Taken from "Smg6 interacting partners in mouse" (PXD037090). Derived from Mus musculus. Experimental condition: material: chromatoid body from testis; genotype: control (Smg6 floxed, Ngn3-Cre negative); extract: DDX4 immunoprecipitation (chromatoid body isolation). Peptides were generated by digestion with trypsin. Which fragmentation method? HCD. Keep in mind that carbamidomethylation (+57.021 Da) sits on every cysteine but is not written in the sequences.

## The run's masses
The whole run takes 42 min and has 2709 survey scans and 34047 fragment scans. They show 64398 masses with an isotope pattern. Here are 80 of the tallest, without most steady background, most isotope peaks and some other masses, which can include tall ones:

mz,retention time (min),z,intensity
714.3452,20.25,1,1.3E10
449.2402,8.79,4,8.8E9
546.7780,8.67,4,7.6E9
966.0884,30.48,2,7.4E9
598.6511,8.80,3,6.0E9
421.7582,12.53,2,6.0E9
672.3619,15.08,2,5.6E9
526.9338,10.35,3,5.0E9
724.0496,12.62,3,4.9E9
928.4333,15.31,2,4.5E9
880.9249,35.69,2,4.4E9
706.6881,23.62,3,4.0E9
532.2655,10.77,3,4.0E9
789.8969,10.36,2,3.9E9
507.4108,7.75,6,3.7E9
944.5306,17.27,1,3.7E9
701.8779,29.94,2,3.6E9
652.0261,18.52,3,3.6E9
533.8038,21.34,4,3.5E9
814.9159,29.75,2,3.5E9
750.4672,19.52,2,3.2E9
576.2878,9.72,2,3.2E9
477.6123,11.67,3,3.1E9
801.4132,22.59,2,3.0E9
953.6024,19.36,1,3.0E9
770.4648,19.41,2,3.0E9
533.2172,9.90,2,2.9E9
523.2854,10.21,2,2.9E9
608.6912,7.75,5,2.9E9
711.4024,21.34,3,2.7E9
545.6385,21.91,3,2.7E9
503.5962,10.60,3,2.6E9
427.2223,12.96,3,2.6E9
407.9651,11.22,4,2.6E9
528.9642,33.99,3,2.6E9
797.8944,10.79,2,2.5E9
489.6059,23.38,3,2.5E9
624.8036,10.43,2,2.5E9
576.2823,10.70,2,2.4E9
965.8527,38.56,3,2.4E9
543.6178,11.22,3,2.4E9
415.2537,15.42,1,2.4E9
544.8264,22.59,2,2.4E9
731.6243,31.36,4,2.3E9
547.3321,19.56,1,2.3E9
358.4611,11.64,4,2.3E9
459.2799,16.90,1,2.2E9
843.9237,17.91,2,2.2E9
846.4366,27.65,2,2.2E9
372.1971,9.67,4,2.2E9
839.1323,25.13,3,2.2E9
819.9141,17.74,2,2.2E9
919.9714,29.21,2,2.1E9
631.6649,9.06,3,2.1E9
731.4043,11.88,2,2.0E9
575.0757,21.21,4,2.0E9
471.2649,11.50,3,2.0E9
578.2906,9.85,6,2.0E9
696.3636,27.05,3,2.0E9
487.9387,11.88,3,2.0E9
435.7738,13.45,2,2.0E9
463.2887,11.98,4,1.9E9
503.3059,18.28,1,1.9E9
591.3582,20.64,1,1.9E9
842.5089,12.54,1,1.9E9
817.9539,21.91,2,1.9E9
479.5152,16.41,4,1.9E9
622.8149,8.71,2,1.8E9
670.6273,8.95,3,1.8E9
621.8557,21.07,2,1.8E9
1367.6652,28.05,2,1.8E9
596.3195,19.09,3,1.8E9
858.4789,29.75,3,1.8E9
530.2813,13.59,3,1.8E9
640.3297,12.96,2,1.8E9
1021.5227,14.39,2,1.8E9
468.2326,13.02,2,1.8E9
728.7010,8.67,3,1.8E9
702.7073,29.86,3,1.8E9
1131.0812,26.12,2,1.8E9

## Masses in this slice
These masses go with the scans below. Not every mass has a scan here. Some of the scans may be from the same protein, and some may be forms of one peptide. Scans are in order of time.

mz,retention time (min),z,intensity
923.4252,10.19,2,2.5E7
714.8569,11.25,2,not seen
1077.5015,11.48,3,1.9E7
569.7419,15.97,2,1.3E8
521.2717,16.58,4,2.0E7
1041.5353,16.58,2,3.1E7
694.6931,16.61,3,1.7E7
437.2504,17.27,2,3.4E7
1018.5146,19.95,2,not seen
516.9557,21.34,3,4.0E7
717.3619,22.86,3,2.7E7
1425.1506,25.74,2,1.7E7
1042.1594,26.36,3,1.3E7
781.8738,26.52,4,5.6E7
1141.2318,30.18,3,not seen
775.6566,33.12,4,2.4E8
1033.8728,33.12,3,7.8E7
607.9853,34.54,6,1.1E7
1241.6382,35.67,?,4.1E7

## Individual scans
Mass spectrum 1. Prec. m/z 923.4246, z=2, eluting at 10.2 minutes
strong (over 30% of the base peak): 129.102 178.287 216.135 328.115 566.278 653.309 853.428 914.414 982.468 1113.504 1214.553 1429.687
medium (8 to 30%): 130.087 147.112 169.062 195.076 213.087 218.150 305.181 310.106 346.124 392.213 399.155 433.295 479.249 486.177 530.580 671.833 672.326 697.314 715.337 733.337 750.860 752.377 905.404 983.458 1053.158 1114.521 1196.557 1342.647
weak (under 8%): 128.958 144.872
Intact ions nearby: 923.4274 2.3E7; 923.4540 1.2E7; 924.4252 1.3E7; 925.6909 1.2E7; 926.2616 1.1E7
Explained peaks: 147.112 is y1 | 218.150 is y2 | 305.181 is y3 | 392.213 is y4 | 479.249 is y5 | 566.278 is y6 | 653.309 is y7 | 752.377 is y8 | 853.428 is y9 | 982.468 is y10 | 1113.504 is y11 | 1214.553 is y12 | 1342.647 is y13 | 671.833 is y13²⁺ | 1429.687 is y14 | 715.337 is y14²⁺ | 750.860 is y15²⁺ | 346.124 is b3 | 733.337 is b7 | 129.102 is y1-H2O | 130.087 is y1-NH3 | 1196.557 is y12-H2O | 213.087 is b2-H2O | 328.115 is b3-H2O | 399.155 is b4-H2O | 486.177 is b5-H2O | 914.414 is prec-H2O²⁺ | 216.135 is internal SK
Ranking:
#1 ETDASKTMETVSSSSSAK (0.99)

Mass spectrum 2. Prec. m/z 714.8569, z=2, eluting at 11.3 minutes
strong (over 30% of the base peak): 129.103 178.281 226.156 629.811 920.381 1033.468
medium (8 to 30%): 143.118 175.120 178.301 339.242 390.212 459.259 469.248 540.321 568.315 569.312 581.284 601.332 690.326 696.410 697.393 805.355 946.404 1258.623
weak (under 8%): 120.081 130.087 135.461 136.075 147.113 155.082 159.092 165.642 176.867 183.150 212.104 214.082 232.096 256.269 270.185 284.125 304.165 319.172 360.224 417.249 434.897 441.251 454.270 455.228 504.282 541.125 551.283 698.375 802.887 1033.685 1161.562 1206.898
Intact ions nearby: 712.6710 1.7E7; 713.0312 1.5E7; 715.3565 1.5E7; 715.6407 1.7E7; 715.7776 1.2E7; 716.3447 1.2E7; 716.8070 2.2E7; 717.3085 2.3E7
Explained peaks: 175.120 is y1 | 319.172 is y3 | 390.212 is y4 | 690.326 is y7 | 805.355 is y8 | 920.381 is y9 | 1033.468 is y10 | 1161.562 is y11 | 581.284 is y11²⁺ | 1258.623 is y12 | 629.811 is y12²⁺ | 143.118 is a2 | 226.156 is internal PK | 339.242 is internal IPK | 454.270 is internal PKLD
Ranking:
#1 GIPKLDDANDAGSR (0.99)

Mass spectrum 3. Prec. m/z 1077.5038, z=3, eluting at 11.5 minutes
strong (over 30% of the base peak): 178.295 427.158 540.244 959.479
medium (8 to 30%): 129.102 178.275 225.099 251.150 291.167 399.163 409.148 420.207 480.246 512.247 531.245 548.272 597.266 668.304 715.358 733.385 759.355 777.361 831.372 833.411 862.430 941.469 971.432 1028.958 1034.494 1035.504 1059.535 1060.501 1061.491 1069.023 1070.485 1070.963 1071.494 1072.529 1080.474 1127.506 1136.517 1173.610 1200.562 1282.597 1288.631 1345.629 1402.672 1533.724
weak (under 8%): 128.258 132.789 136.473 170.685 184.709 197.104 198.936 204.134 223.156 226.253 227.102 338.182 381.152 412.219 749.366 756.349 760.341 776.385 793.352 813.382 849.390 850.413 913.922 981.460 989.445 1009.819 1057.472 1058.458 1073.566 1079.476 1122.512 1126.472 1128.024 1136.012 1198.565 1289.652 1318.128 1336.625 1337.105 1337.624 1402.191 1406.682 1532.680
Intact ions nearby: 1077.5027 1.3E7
Explained peaks: 204.134 is y2 | 291.167 is y3 | 420.207 is y4 | 548.272 is y5 | 733.385 is y7 | 862.430 is y8 | 959.479 is y9 | 480.246 is y9²⁺ | 1173.610 is y11 | 1288.631 is y12 | 1532.680 is y14 | 1345.629 is y25²⁺ | 1402.191 is y26²⁺ | 1009.819 is y28³⁺ | 427.158 is b4 | 540.244 is b5 | 597.266 is b6 | 668.304 is b7 | 831.372 is b8 | 989.445 is b10 | 1126.472 is b11 | 849.390 is b16²⁺ | 913.922 is b17²⁺ | 971.432 is b18²⁺ | 1028.958 is b19²⁺ | 1079.476 is b20²⁺ | 1136.012 is b21²⁺ | 129.102 is y1-H2O | 531.245 is y5-NH3 | 941.469 is y9-H2O | 1336.625 is y25-H2O²⁺ | 1337.105 is y25-NH3²⁺ | 409.148 is b4-H2O | 1070.485 is b20-H2O²⁺ | 1070.963 is b20-NH3²⁺ | 1127.506 is b21-NH3²⁺ | 399.163 is a4 | 512.247 is a5 | 1071.494 is prec-NH3³⁺ | 197.104 is internal SH-CO | 223.156 is internal HL-CO | 225.099 is internal SH | 227.102 is internal PE | 251.150 is internal HL | 338.182 is internal SHL | 412.219 is internal PEGK | 1136.517 is b21²⁺ 13C
Ranking:
#1 SDSHLGAYSAHKSENLEDDTLPEGKQESGK as its M+1 isotope (0.99)

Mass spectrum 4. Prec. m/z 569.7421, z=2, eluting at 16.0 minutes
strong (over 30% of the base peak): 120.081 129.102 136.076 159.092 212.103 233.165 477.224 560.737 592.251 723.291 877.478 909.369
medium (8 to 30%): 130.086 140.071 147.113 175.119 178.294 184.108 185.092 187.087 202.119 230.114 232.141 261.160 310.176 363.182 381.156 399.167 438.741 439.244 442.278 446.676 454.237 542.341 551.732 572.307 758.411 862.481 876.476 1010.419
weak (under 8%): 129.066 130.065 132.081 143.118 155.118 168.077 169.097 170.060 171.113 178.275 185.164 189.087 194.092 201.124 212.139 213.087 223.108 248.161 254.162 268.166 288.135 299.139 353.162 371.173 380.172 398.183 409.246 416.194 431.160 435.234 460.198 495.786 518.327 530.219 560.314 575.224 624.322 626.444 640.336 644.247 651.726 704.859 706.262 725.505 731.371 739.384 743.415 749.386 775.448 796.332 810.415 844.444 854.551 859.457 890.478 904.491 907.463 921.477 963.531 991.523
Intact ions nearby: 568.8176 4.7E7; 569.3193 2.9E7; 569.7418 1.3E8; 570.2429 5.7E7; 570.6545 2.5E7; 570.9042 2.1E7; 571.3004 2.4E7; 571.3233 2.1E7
Explained peaks: 175.119 is y1 | 232.141 is y2 | 363.182 is y3 | 477.224 is y4 | 592.251 is y5 | 723.291 is y6 | 909.369 is y7 | 1010.419 is y8 | 230.114 is b2 | 416.194 is b3 | 460.198 is y4-NH3 | 575.224 is y5-NH3 | 706.262 is y6-NH3 | 446.676 is y7-NH3²⁺ | 212.103 is b2-H2O | 213.087 is b2-NH3 | 398.183 is b3-H2O | 399.167 is b3-NH3 | 644.247 is b5-H2O | 202.119 is a2 | 560.737 is prec-H2O²⁺ | 288.135 is internal TW | 159.092 is imm. W
Ranking:
#1 QTWMDNMGR (0.99)
Probably co-isolated: ESYSVYVYK (2+, m/z 569.28): 147.113 is y1 | 310.176 is y2 | 409.246 is y3 | 572.307 is y4 | 758.411 is y6 | 921.477 is y7

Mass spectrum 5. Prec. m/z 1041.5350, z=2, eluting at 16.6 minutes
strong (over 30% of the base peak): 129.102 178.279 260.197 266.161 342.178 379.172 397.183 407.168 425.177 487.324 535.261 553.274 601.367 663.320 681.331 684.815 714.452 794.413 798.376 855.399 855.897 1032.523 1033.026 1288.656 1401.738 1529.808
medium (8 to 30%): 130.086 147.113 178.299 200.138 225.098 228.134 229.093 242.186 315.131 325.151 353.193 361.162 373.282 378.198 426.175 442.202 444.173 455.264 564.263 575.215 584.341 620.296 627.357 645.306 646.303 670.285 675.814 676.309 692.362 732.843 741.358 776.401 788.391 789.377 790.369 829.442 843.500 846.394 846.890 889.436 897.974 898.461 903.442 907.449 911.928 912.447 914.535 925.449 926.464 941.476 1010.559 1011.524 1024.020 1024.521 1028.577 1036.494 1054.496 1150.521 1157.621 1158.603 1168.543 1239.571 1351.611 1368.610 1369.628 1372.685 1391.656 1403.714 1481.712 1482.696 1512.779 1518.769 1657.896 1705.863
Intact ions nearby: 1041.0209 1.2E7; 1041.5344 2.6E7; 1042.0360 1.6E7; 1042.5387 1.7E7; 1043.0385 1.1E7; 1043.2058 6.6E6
Explained peaks: 147.113 is y1 | 260.197 is y2 | 373.282 is y3 | 487.324 is y4 | 601.367 is y5 | 714.452 is y6 | 843.500 is y7 | 914.535 is y8 | 1028.577 is y9 | 1157.621 is y10 | 1288.656 is y11 | 1401.738 is y12 | 1529.808 is y13 | 1657.896 is y14 | 829.442 is y14²⁺ | 897.974 is y15²⁺ | 425.177 is b4 | 553.274 is b5 | 681.331 is b6 | 794.413 is b7 | 925.449 is b8 | 1054.496 is b9 | 1168.543 is b10 | 1239.571 is b11 | 620.296 is b11²⁺ | 1368.610 is b12 | 684.815 is b12²⁺ | 1481.712 is b13 | 741.358 is b13²⁺ | 798.376 is b14²⁺ | 855.399 is b15²⁺ | 911.928 is b16²⁺ | 129.102 is y1-H2O | 130.086 is y1-NH3 | 242.186 is y2-H2O | 584.341 is y5-NH3 | 1010.559 is y9-H2O | 692.362 is y12-H2O²⁺ | 1512.779 is y13-NH3 | 407.168 is b4-H2O | 535.261 is b5-H2O | 663.320 is b6-H2O | 776.401 is b7-H2O | 907.449 is b8-H2O | 1036.494 is b9-H2O | 1150.521 is b10-H2O | 1351.611 is b12-NH3 | 675.814 is b12-H2O²⁺ | 676.309 is b12-NH3²⁺ | 732.843 is b13-NH3²⁺ | 789.377 is b14-H2O²⁺ | 846.394 is b15-H2O²⁺ | 846.890 is b15-NH3²⁺ | 903.442 is b16-NH3²⁺ | 397.183 is a4 | 1032.523 is prec-H2O²⁺ | 1033.026 is prec-NH3²⁺ | 200.138 is internal IN-CO | 225.098 is internal SH | 228.134 is internal IN | 229.093 is internal NN | 266.161 is internal HK | 315.131 is internal ENA | 342.178 is internal INN | 353.193 is internal SHK | 444.173 is internal ENAE | 455.264 is internal INNI | 855.897 is b15²⁺ 13C
Ranking:
#1 EASHKQIMENAEINNIIK (0.99)

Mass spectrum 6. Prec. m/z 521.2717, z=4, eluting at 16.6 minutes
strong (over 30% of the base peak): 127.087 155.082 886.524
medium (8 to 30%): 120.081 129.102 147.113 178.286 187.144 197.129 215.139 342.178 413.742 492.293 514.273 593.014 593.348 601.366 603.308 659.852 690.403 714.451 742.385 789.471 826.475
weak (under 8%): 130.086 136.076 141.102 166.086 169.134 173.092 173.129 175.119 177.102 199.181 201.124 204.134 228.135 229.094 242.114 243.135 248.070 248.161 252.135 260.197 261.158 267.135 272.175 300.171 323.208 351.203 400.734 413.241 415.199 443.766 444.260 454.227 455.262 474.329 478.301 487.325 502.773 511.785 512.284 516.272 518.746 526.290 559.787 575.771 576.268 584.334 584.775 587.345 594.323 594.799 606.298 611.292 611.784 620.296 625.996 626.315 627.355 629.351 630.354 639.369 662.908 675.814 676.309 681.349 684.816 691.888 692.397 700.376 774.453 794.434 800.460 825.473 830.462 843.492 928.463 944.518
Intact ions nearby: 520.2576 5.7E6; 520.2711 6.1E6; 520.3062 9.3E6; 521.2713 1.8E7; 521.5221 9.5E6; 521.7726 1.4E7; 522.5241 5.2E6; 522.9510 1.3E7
The same neutral mass as scan 5, in a different charge state and at about the same time. Shared peaks include scan 5's b11²⁺, b12²⁺, y1, y2, y4, y5, y6 and y7.
Explained peaks: 147.113 is y1 | 260.197 is y2 | 187.144 is y3²⁺ | 487.325 is y4 | 601.366 is y5 | 714.451 is y6 | 843.492 is y7 | 584.775 is b10²⁺ | 620.296 is b11²⁺ | 684.816 is b12²⁺ | 129.102 is y1-H2O | 130.086 is y1-NH3 | 826.475 is y7-NH3 | 413.742 is y7-NH3²⁺ | 454.227 is b8-H2O²⁺ | 518.746 is b9-H2O²⁺ | 575.771 is b10-H2O²⁺ | 611.292 is b11-H2O²⁺ | 611.784 is b11-NH3²⁺ | 675.814 is b12-H2O²⁺ | 173.092 is a2 | 342.178 is internal INN | 455.262 is internal INNI | 576.268 is b10-H2O²⁺ 13C | 676.309 is b12-H2O²⁺ 13C
Ranking:
#1 EASHKQIMENAEINNIIK (0.90)

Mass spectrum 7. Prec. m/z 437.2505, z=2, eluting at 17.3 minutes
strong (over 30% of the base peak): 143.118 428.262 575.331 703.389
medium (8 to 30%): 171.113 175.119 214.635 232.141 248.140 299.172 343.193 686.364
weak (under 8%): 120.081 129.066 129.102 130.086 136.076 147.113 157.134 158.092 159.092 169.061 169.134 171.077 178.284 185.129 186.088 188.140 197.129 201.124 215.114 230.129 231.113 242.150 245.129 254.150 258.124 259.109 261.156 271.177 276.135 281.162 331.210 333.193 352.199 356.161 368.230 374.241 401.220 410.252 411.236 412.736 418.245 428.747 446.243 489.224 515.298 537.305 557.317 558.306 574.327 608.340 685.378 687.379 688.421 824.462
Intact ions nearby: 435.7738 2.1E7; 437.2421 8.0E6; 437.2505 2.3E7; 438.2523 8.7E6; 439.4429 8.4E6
Explained peaks: 175.119 is y1 | 232.141 is y2 | 575.331 is y5 | 703.389 is y6 | 352.199 is y6²⁺ | 171.113 is b2 | 299.172 is b3 | 158.092 is y1-NH3 | 215.114 is y2-NH3 | 558.306 is y5-NH3 | 686.364 is y6-NH3 | 281.162 is b3-H2O | 143.118 is a2 | 271.177 is a3 | 242.150 is internal LQ | 401.220 is internal VLMG
Ranking:
#1 GLQVLMGR (0.35)

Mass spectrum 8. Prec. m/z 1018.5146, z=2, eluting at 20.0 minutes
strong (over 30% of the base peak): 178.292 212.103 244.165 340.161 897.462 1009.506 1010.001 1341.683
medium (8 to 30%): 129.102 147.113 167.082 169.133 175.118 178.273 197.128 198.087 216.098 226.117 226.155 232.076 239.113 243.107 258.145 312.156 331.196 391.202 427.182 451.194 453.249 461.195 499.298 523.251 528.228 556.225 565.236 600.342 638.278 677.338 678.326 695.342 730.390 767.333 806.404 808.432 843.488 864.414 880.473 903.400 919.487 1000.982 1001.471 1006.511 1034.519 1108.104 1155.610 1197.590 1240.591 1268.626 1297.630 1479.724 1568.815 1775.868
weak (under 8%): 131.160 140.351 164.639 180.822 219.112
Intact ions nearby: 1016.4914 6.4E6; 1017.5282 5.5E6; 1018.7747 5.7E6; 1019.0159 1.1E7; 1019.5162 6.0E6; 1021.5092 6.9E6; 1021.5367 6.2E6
Explained peaks: 147.113 is y1 | 244.165 is y2 | 331.196 is y3 | 806.404 is y7 | 919.487 is y8 | 1155.610 is y10 | 1341.683 is y12 | 1568.815 is y14 | 897.462 is y16²⁺ | 243.107 is b2 | 340.161 is b3 | 695.342 is b6 | 129.102 is y1-H2O | 226.155 is y2-H2O | 451.194 is b4-NH3 | 565.236 is b5-NH3 | 677.338 is b6-H2O | 678.326 is b6-NH3 | 1009.506 is prec-H2O²⁺ | 1010.001 is prec-NH3²⁺
Ranking:
#1 QNPQNIGEHVLTCTLSPK (0.99)

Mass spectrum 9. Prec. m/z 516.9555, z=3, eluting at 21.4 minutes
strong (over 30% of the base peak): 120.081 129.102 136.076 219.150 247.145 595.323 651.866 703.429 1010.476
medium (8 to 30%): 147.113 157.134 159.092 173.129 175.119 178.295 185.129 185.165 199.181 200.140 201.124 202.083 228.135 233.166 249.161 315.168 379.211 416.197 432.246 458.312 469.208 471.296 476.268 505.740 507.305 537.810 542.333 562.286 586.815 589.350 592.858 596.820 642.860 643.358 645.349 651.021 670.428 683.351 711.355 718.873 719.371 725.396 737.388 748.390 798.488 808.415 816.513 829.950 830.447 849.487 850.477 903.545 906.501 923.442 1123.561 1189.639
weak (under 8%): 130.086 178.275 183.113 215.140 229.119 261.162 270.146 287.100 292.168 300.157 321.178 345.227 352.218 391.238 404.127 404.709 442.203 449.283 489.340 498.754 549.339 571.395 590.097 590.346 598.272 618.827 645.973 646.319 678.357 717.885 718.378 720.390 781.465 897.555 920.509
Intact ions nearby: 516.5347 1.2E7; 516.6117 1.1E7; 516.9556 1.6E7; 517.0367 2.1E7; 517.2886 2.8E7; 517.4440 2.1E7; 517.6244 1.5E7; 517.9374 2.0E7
Explained peaks: 175.119 is y1 | 379.211 is y3 | 507.305 is y4 | 703.429 is y6 | 352.218 is y6²⁺ | 816.513 is y7 | 903.545 is y8 | 537.810 is y10²⁺ | 1189.639 is y11 | 595.323 is y11²⁺ | 651.866 is y12²⁺ | 725.396 is y13²⁺ | 247.145 is b2 | 646.319 is b6 | 589.350 is y5-NH3 | 586.815 is y11-NH3²⁺ | 642.860 is y12-H2O²⁺ | 643.358 is y12-NH3²⁺ | 219.150 is a2 | 173.129 is internal SL-CO | 183.113 is internal SL-H2O | 201.124 is internal SL | 202.083 is internal NS | 229.119 is internal LN[+0.9840] | 233.166 is internal FL-CO | 261.162 is internal FL | 287.100 is internal N[+0.9840]GN | 315.168 is internal NSL | 120.081 is imm. F
Ranking:
#1 VFLN[+0.9840]GNSLPVKGFR (0.98)

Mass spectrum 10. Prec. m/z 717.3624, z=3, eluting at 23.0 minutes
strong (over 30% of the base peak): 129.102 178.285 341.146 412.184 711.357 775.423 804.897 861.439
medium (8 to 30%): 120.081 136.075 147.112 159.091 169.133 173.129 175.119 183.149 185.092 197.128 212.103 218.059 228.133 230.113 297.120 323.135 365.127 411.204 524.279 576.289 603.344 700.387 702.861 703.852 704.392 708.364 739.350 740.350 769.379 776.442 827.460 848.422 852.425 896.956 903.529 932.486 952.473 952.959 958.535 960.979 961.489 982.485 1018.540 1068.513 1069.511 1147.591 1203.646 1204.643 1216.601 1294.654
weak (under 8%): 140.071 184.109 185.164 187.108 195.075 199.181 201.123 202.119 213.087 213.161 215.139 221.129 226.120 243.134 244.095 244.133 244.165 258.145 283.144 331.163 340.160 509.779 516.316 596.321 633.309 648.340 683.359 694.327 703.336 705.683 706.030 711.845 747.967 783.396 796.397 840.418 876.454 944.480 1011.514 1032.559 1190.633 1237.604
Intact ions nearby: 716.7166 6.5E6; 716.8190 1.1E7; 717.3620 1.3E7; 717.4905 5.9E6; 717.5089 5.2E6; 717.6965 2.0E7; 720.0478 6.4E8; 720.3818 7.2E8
Explained peaks: 175.119 is y1 | 516.316 is y4 | 603.344 is y5 | 704.392 is y6 | 775.423 is y7 | 903.529 is y8 | 1018.540 is y9 | 509.779 is y9²⁺ | 1147.591 is y10 | 1294.654 is y11 | 769.379 is y13²⁺ | 804.897 is y14²⁺ | 861.439 is y15²⁺ | 896.956 is y16²⁺ | 960.979 is y17²⁺ | 1011.514 is y18²⁺ | 230.113 is b2 | 702.861 is y12-H2O²⁺ | 852.425 is y15-H2O²⁺ | 952.473 is y17-NH3²⁺ | 212.103 is b2-H2O | 213.087 is b2-NH3 | 340.160 is b3-H2O | 341.146 is b3-NH3 | 411.204 is b4-H2O | 412.184 is b4-NH3 | 524.279 is b5-H2O | 202.119 is a2 | 711.357 is prec-H2O³⁺ | 185.164 is internal VL-CO | 187.108 is internal SV | 213.161 is internal VL | 215.139 is internal LE-CO | 243.134 is internal LE | 244.095 is internal DQ | 120.081 is imm. F | 961.489 is y17²⁺ 13C
Ranking:
#1 QTQALADQFEDKATSVLER (0.99)

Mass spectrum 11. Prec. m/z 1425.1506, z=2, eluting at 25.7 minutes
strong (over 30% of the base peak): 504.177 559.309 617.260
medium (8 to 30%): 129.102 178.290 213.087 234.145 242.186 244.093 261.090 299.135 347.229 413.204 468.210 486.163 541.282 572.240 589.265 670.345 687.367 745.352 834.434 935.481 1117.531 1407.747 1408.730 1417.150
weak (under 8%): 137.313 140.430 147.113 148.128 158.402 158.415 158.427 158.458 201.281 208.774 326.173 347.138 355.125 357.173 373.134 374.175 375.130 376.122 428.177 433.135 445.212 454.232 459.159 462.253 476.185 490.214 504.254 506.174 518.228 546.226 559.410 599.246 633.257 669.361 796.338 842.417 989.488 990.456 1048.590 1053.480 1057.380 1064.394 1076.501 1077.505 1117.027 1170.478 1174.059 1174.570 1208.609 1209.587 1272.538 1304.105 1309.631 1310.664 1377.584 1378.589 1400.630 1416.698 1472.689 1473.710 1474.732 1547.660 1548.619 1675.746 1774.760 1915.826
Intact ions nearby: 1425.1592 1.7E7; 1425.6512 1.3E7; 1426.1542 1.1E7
Explained peaks: 147.113 is y1 | 234.145 is y2 | 347.229 is y3 | 462.253 is y4 | 559.309 is y5 | 687.367 is y6 | 834.434 is y7 | 935.481 is y8 | 1208.609 is y10 | 1309.631 is y11 | 1117.027 is y19²⁺ | 244.093 is b3 | 375.130 is b4 | 504.177 is b5 | 617.260 is b6 | 745.352 is b7 | 842.417 is b8 | 1076.501 is b10 | 1377.584 is b13 | 129.102 is y1-H2O | 669.361 is y6-H2O | 670.345 is y6-NH3 | 486.163 is b5-H2O | 599.246 is b6-H2O | 347.138 is a4 | 589.265 is a6 | 213.087 is internal PD | 242.186 is internal LK | 261.090 is internal ME | 326.173 is internal PDL | 374.175 is internal MEL | 413.204 is internal PDLS | 433.135 is internal GDME | 454.232 is internal QPDL | 518.228 is internal PFSGE | 1077.505 is b10 13C | 1117.531 is y19²⁺ 13C | 1378.589 is b13 13C
Ranking:
#1 AGDMELKPFSGEDYTCITFQPDLSK (0.99)

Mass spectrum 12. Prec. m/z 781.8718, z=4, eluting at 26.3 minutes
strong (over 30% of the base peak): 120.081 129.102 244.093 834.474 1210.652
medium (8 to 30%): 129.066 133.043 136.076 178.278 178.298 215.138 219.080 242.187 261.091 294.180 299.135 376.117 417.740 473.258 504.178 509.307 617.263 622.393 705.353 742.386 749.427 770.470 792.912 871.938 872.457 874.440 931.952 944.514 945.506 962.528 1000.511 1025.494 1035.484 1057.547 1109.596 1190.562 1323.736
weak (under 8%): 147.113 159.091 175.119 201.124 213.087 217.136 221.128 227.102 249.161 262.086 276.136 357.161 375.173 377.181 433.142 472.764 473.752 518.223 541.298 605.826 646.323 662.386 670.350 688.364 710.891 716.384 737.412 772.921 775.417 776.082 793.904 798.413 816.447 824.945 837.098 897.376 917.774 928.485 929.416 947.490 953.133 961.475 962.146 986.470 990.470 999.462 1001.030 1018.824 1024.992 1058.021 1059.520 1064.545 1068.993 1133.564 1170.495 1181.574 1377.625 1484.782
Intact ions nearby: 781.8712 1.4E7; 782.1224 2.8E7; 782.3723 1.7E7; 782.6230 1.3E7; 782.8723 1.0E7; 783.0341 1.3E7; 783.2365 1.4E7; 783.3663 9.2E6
Against scan 11, this peptide measures about 275.17 Da heavier. Recurring here: scan 11's b3, b5, b6 and y1. Shifted by that mass: scan 11's y2 to 509.307 (y4 here), y3 to 622.393 (y5 here), y4 to 737.412 (y6 here), y5 to 834.474 (y7 here), y6 to 962.528 (y8 here).
Explained peaks: 147.113 is y1 | 294.180 is y2 | 509.307 is y4 | 622.393 is y5 | 737.412 is y6 | 834.474 is y7 | 417.740 is y7²⁺ | 962.528 is y8 | 1109.596 is y9 | 1210.652 is y10 | 605.826 is y10²⁺ | 1323.736 is y11 | 742.386 is y12²⁺ | 792.912 is y13²⁺ | 874.440 is y14²⁺ | 931.952 is y15²⁺ | 1024.992 is y17²⁺ | 1190.562 is y20²⁺ | 999.462 is y25³⁺ | 129.066 is b2 | 244.093 is b3 | 504.178 is b5 | 617.263 is b6 | 129.102 is y1-H2O | 944.514 is y8-H2O | 945.506 is y8-NH3 | 472.764 is y8-H2O²⁺ | 473.258 is y8-NH3²⁺ | 1181.574 is y20-H2O²⁺ | 201.124 is internal LS | 213.087 is internal PD | 215.138 is internal IT | 242.187 is internal LK | 261.091 is internal ME | 262.086 is internal TC | 276.136 is internal FQ | 376.117 is internal DME | 377.181 is internal TFQ | 433.142 is internal GDME | 518.223 is internal PFSGE | 541.298 is internal PDLSK | 688.364 is internal PDLSKF | 120.081 is imm. F | 133.043 is imm. C(cam) | 136.076 is imm. Y | 1025.494 is y17²⁺ 13C
Ranking:
#1 AGDMELKPFSGEDYTCITFQPDLSKFK (0.99)

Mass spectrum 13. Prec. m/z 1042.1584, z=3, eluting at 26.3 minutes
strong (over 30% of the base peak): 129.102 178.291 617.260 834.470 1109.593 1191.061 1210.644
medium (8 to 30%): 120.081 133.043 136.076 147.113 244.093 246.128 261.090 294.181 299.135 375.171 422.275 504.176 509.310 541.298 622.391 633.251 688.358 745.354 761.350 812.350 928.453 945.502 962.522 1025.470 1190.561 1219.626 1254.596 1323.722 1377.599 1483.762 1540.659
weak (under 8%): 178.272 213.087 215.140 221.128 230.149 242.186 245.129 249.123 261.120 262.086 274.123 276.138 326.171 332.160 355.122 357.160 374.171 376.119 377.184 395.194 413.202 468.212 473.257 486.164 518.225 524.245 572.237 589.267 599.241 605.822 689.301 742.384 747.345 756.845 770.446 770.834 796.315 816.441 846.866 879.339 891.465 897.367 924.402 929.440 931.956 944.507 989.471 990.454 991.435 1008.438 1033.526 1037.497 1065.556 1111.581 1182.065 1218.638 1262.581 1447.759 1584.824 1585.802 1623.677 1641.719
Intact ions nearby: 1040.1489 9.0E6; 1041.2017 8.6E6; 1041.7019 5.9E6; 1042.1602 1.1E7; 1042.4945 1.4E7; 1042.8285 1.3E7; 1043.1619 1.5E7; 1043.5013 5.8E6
Same neutral mass as scan 12, at another charge and at about the same time. Recurring here: that scan's y8, y9, y10, y10²⁺, y11, y12²⁺, y15²⁺ and y20²⁺.
Explained peaks: 147.113 is y1 | 294.181 is y2 | 422.275 is y3 | 509.310 is y4 | 622.391 is y5 | 834.470 is y7 | 962.522 is y8 | 1109.593 is y9 | 1210.644 is y10 | 605.822 is y10²⁺ | 1323.722 is y11 | 1483.762 is y12 | 742.384 is y12²⁺ | 931.956 is y15²⁺ | 1190.561 is y20²⁺ | 1254.596 is y21²⁺ | 244.093 is b3 | 504.176 is b5 | 617.260 is b6 | 745.354 is b7 | 989.471 is b9 | 1262.581 is b12 | 1377.599 is b13 | 689.301 is b13²⁺ | 1540.659 is b14 | 770.834 is b14²⁺ | 1641.719 is b15 | 1008.438 is b18²⁺ | 129.102 is y1-H2O | 945.502 is y8-NH3 | 473.257 is y8-NH3²⁺ | 486.164 is b5-H2O | 812.350 is b15-H2O²⁺ | 589.267 is a6 | 213.087 is internal PD | 215.140 is internal IT | 221.128 is internal TF-CO | 242.186 is internal LK | 245.129 is internal PF | 246.128 is internal CI-CO | 249.123 is internal TF | 261.090 is internal ME | 262.086 is internal TC | 274.123 is internal CI | 326.171 is internal PDL | 332.160 is internal PFS | 357.160 is internal TCI-H2O | 374.171 is internal MEL | 375.171 is internal TCI | 376.119 is internal DME | 377.184 is internal TFQ | 413.202 is internal PDLS | 518.225 is internal PFSGE | 541.298 is internal PDLSK | 633.251 is internal PFSGED | 120.081 is imm. F | 133.043 is imm. C(cam) | 136.076 is imm. Y | 1191.061 is y20²⁺ 13C
Ranking:
#1 AGDMELKPFSGEDYTCITFQPDLSKFK (0.99)

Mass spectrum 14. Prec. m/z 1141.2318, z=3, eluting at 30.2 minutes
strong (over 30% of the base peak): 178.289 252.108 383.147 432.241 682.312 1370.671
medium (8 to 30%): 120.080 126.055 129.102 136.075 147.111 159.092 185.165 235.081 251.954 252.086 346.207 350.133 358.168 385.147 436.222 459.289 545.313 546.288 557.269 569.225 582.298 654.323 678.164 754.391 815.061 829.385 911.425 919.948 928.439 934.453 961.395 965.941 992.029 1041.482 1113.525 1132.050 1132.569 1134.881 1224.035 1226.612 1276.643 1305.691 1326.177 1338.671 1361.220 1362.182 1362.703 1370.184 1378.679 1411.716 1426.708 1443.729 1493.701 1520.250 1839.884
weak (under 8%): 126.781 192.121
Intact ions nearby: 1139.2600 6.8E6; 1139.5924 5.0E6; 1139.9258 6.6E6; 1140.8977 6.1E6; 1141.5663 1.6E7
Explained peaks: 147.111 is y1 | 346.207 is y3 | 459.289 is y4 | 934.453 is y8 | 582.298 is y10²⁺ | 1378.679 is y12 | 1493.701 is y13 | 919.948 is y16²⁺ | 1041.482 is y18²⁺ | 1370.184 is y24²⁺ | 1426.708 is y25²⁺ | 252.108 is b2 | 383.147 is b3 | 569.225 is b4 | 682.312 is b5 | 829.385 is b6 | 928.439 is b7 | 1113.525 is b9 | 557.269 is b9²⁺ | 1226.612 is b10 | 129.102 is y1-H2O | 235.081 is b2-NH3 | 911.425 is b7-NH3 | 1134.881 is prec-H2O³⁺ | 350.133 is internal FDS | 120.080 is imm. F | 159.092 is imm. W
Ranking:
#1 NHMWIFVNALIENPTFDSQTKENMTLQAK as its M+1 isotope (0.95)

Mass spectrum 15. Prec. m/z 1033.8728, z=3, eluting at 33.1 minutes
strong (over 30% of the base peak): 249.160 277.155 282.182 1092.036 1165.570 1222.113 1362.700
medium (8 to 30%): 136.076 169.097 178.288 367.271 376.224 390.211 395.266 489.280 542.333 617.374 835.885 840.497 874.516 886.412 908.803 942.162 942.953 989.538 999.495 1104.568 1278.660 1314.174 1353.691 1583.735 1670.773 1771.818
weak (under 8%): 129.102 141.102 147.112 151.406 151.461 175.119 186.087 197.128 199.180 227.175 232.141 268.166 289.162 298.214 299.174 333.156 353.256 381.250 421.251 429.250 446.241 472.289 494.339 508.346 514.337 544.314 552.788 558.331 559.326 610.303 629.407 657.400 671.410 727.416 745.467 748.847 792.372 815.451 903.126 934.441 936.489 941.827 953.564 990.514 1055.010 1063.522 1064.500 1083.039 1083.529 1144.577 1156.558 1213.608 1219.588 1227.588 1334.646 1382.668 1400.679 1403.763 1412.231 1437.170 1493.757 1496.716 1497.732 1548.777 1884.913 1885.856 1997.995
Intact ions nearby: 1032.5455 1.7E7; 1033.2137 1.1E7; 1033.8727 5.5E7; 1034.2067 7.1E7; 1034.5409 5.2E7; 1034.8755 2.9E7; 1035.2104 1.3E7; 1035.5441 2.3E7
Explained peaks: 175.119 is y1 | 232.141 is y2 | 289.162 is y3 | 390.211 is y4 | 489.280 is y5 | 617.374 is y6 | 745.467 is y7 | 874.516 is y8 | 989.538 is y9 | 1104.568 is y10 | 552.788 is y10²⁺ | 1219.588 is y11 | 610.303 is y11²⁺ | 1382.668 is y12 | 1496.716 is y13 | 748.847 is y13²⁺ | 1583.735 is y14 | 792.372 is y14²⁺ | 1670.773 is y15 | 835.885 is y15²⁺ | 1771.818 is y16 | 886.412 is y16²⁺ | 1884.913 is y17 | 942.953 is y17²⁺ | 1997.995 is y18 | 999.495 is y18²⁺ | 1063.522 is y19²⁺ | 1092.036 is y20²⁺ | 1165.570 is y21²⁺ | 1222.113 is y22²⁺ | 1278.660 is y23²⁺ | 1314.174 is y24²⁺ | 1362.700 is y25²⁺ | 908.803 is y25³⁺ | 1412.231 is y26²⁺ | 941.827 is y26³⁺ | 1493.757 is y27²⁺ | 277.155 is b2 | 376.224 is b3 | 544.314 is b5 | 657.400 is b6 | 429.250 is y8-NH3²⁺ | 934.441 is y17-NH3²⁺ | 1055.010 is y19-NH3²⁺ | 1083.039 is y20-H2O²⁺ | 1083.529 is y20-NH3²⁺ | 1156.558 is y21-H2O²⁺ | 1213.608 is y22-NH3²⁺ | 1353.691 is y25-H2O²⁺ | 249.160 is a2 | 629.407 is a6 | 141.102 is internal PA-CO | 169.097 is internal PA | 186.087 is internal GQ | 197.128 is internal VP | 199.180 is internal LI-CO | 227.175 is internal LI | 268.166 is internal VPA | 282.182 is internal PAL | 298.214 is internal ALI | 299.174 is internal GQL | 333.156 is internal FGQ | 381.250 is internal VPAL | 395.266 is internal PALI | 446.241 is internal IFGQ | 542.333 is internal PALIF | 136.076 is imm. Y | 942.162 is y26³⁺ 13C | 1497.732 is y13 13C
Ranking:
#1 IYVPALIFGQLLTSSNYDDDEKKVTGGR (0.99)

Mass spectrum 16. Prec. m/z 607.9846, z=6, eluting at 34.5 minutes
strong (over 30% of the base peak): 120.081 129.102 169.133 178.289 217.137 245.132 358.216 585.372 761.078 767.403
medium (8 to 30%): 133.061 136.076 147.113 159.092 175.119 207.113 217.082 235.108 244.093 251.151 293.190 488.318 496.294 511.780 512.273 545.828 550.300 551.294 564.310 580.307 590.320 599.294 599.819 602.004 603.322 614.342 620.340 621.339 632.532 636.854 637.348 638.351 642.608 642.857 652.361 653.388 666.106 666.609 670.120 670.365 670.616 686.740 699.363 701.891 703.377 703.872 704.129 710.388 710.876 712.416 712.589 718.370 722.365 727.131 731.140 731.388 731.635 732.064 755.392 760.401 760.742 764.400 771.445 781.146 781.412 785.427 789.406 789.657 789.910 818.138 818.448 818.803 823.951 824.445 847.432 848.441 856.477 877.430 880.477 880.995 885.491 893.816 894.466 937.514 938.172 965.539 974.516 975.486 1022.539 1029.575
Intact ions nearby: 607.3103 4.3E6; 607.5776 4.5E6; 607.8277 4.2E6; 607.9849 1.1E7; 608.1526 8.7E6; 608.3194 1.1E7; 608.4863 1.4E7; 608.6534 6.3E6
Explained peaks: 175.119 is y1 | 488.318 is y4 | 585.372 is y5 | 293.190 is y5²⁺ | 771.445 is y6 | 885.491 is y7 | 1022.539 is y8 | 511.780 is y8²⁺ | 580.307 is y9²⁺ | 636.854 is y10²⁺ | 710.388 is y11²⁺ | 767.403 is y12²⁺ | 823.951 is y13²⁺ | 880.477 is y14²⁺ | 965.539 is y16²⁺ | 1029.575 is y17²⁺ | 686.740 is y17³⁺ | 818.138 is y21³⁺ | 856.477 is y22³⁺ | 937.514 is y24³⁺ | 245.132 is b2 | 358.216 is b3 | 217.137 is a2 | 120.081 is imm. F | 159.092 is imm. W | 824.445 is y13²⁺ 13C
Ranking:
#1 IMIMTDQDQDGSHIKGLLINFIHHNWPSLLR (0.99)

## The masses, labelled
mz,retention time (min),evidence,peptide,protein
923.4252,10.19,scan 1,ETDASKTMETVSSSSSAK,Znf638
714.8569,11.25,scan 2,GIPKLDDANDAGSR,Top2a
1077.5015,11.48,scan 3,SDSHLGAYSAHKSENLEDDTLPEGKQESGK as its M+1 isotope,Znf638
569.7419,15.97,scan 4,QTWMDNMGR,Top2a
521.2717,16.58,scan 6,EASHKQIMENAEINNIIK,Top2a (or a close relative)
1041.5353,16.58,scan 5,EASHKQIMENAEINNIIK,Top2a (or a close relative)
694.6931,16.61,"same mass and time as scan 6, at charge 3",EASHKQIMENAEINNIIK,Top2a (or a close relative)
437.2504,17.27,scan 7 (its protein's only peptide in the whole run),GLQVLMGR (only a guess),"Cyfip1 (or a close relative), if the peptide is right (rests on one peptide)"
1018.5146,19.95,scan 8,QNPQNIGEHVLTCTLSPK,Znf638
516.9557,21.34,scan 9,VFLN[+0.9840]GNSLPVKGFR,Top2a
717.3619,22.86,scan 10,QTQALADQFEDKATSVLER,Ttc27
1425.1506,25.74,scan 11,AGDMELKPFSGEDYTCITFQPDLSK,Top2a
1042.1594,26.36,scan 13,AGDMELKPFSGEDYTCITFQPDLSKFK,Top2a
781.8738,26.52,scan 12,AGDMELKPFSGEDYTCITFQPDLSKFK,Top2a
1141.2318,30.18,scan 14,NHMWIFVNALIENPTFDSQTKENMTLQAK as its M+1 isotope,Top2a
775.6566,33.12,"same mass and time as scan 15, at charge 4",IYVPALIFGQLLTSSNYDDDEKKVTGGR,Top2a
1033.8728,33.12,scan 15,IYVPALIFGQLLTSSNYDDDEKKVTGGR,Top2a
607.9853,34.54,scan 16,IMIMTDQDQDGSHIKGLLINFIHHNWPSLLR,Top2a
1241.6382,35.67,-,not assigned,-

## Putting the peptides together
- Scans 1, 3 and 8: 3 peptides of Zinc finger protein 638 (Znf638, Q61464). These scans cover residues 629-658, 777-794 and 1062-1079 of its 1960 residues.
- Scans 2, 4, 5, 6, 9, 11, 12, 13, 14, 15 and 16: 9 peptides of DNA topoisomerase 2-alpha (Top2a, Q01320). These scans cover residues 134-161, 191-226, 254-267, 357-385, 436-449, 494-511 and 535-565 of its 1528 residues. 1 of the peptides could also come from a close relative.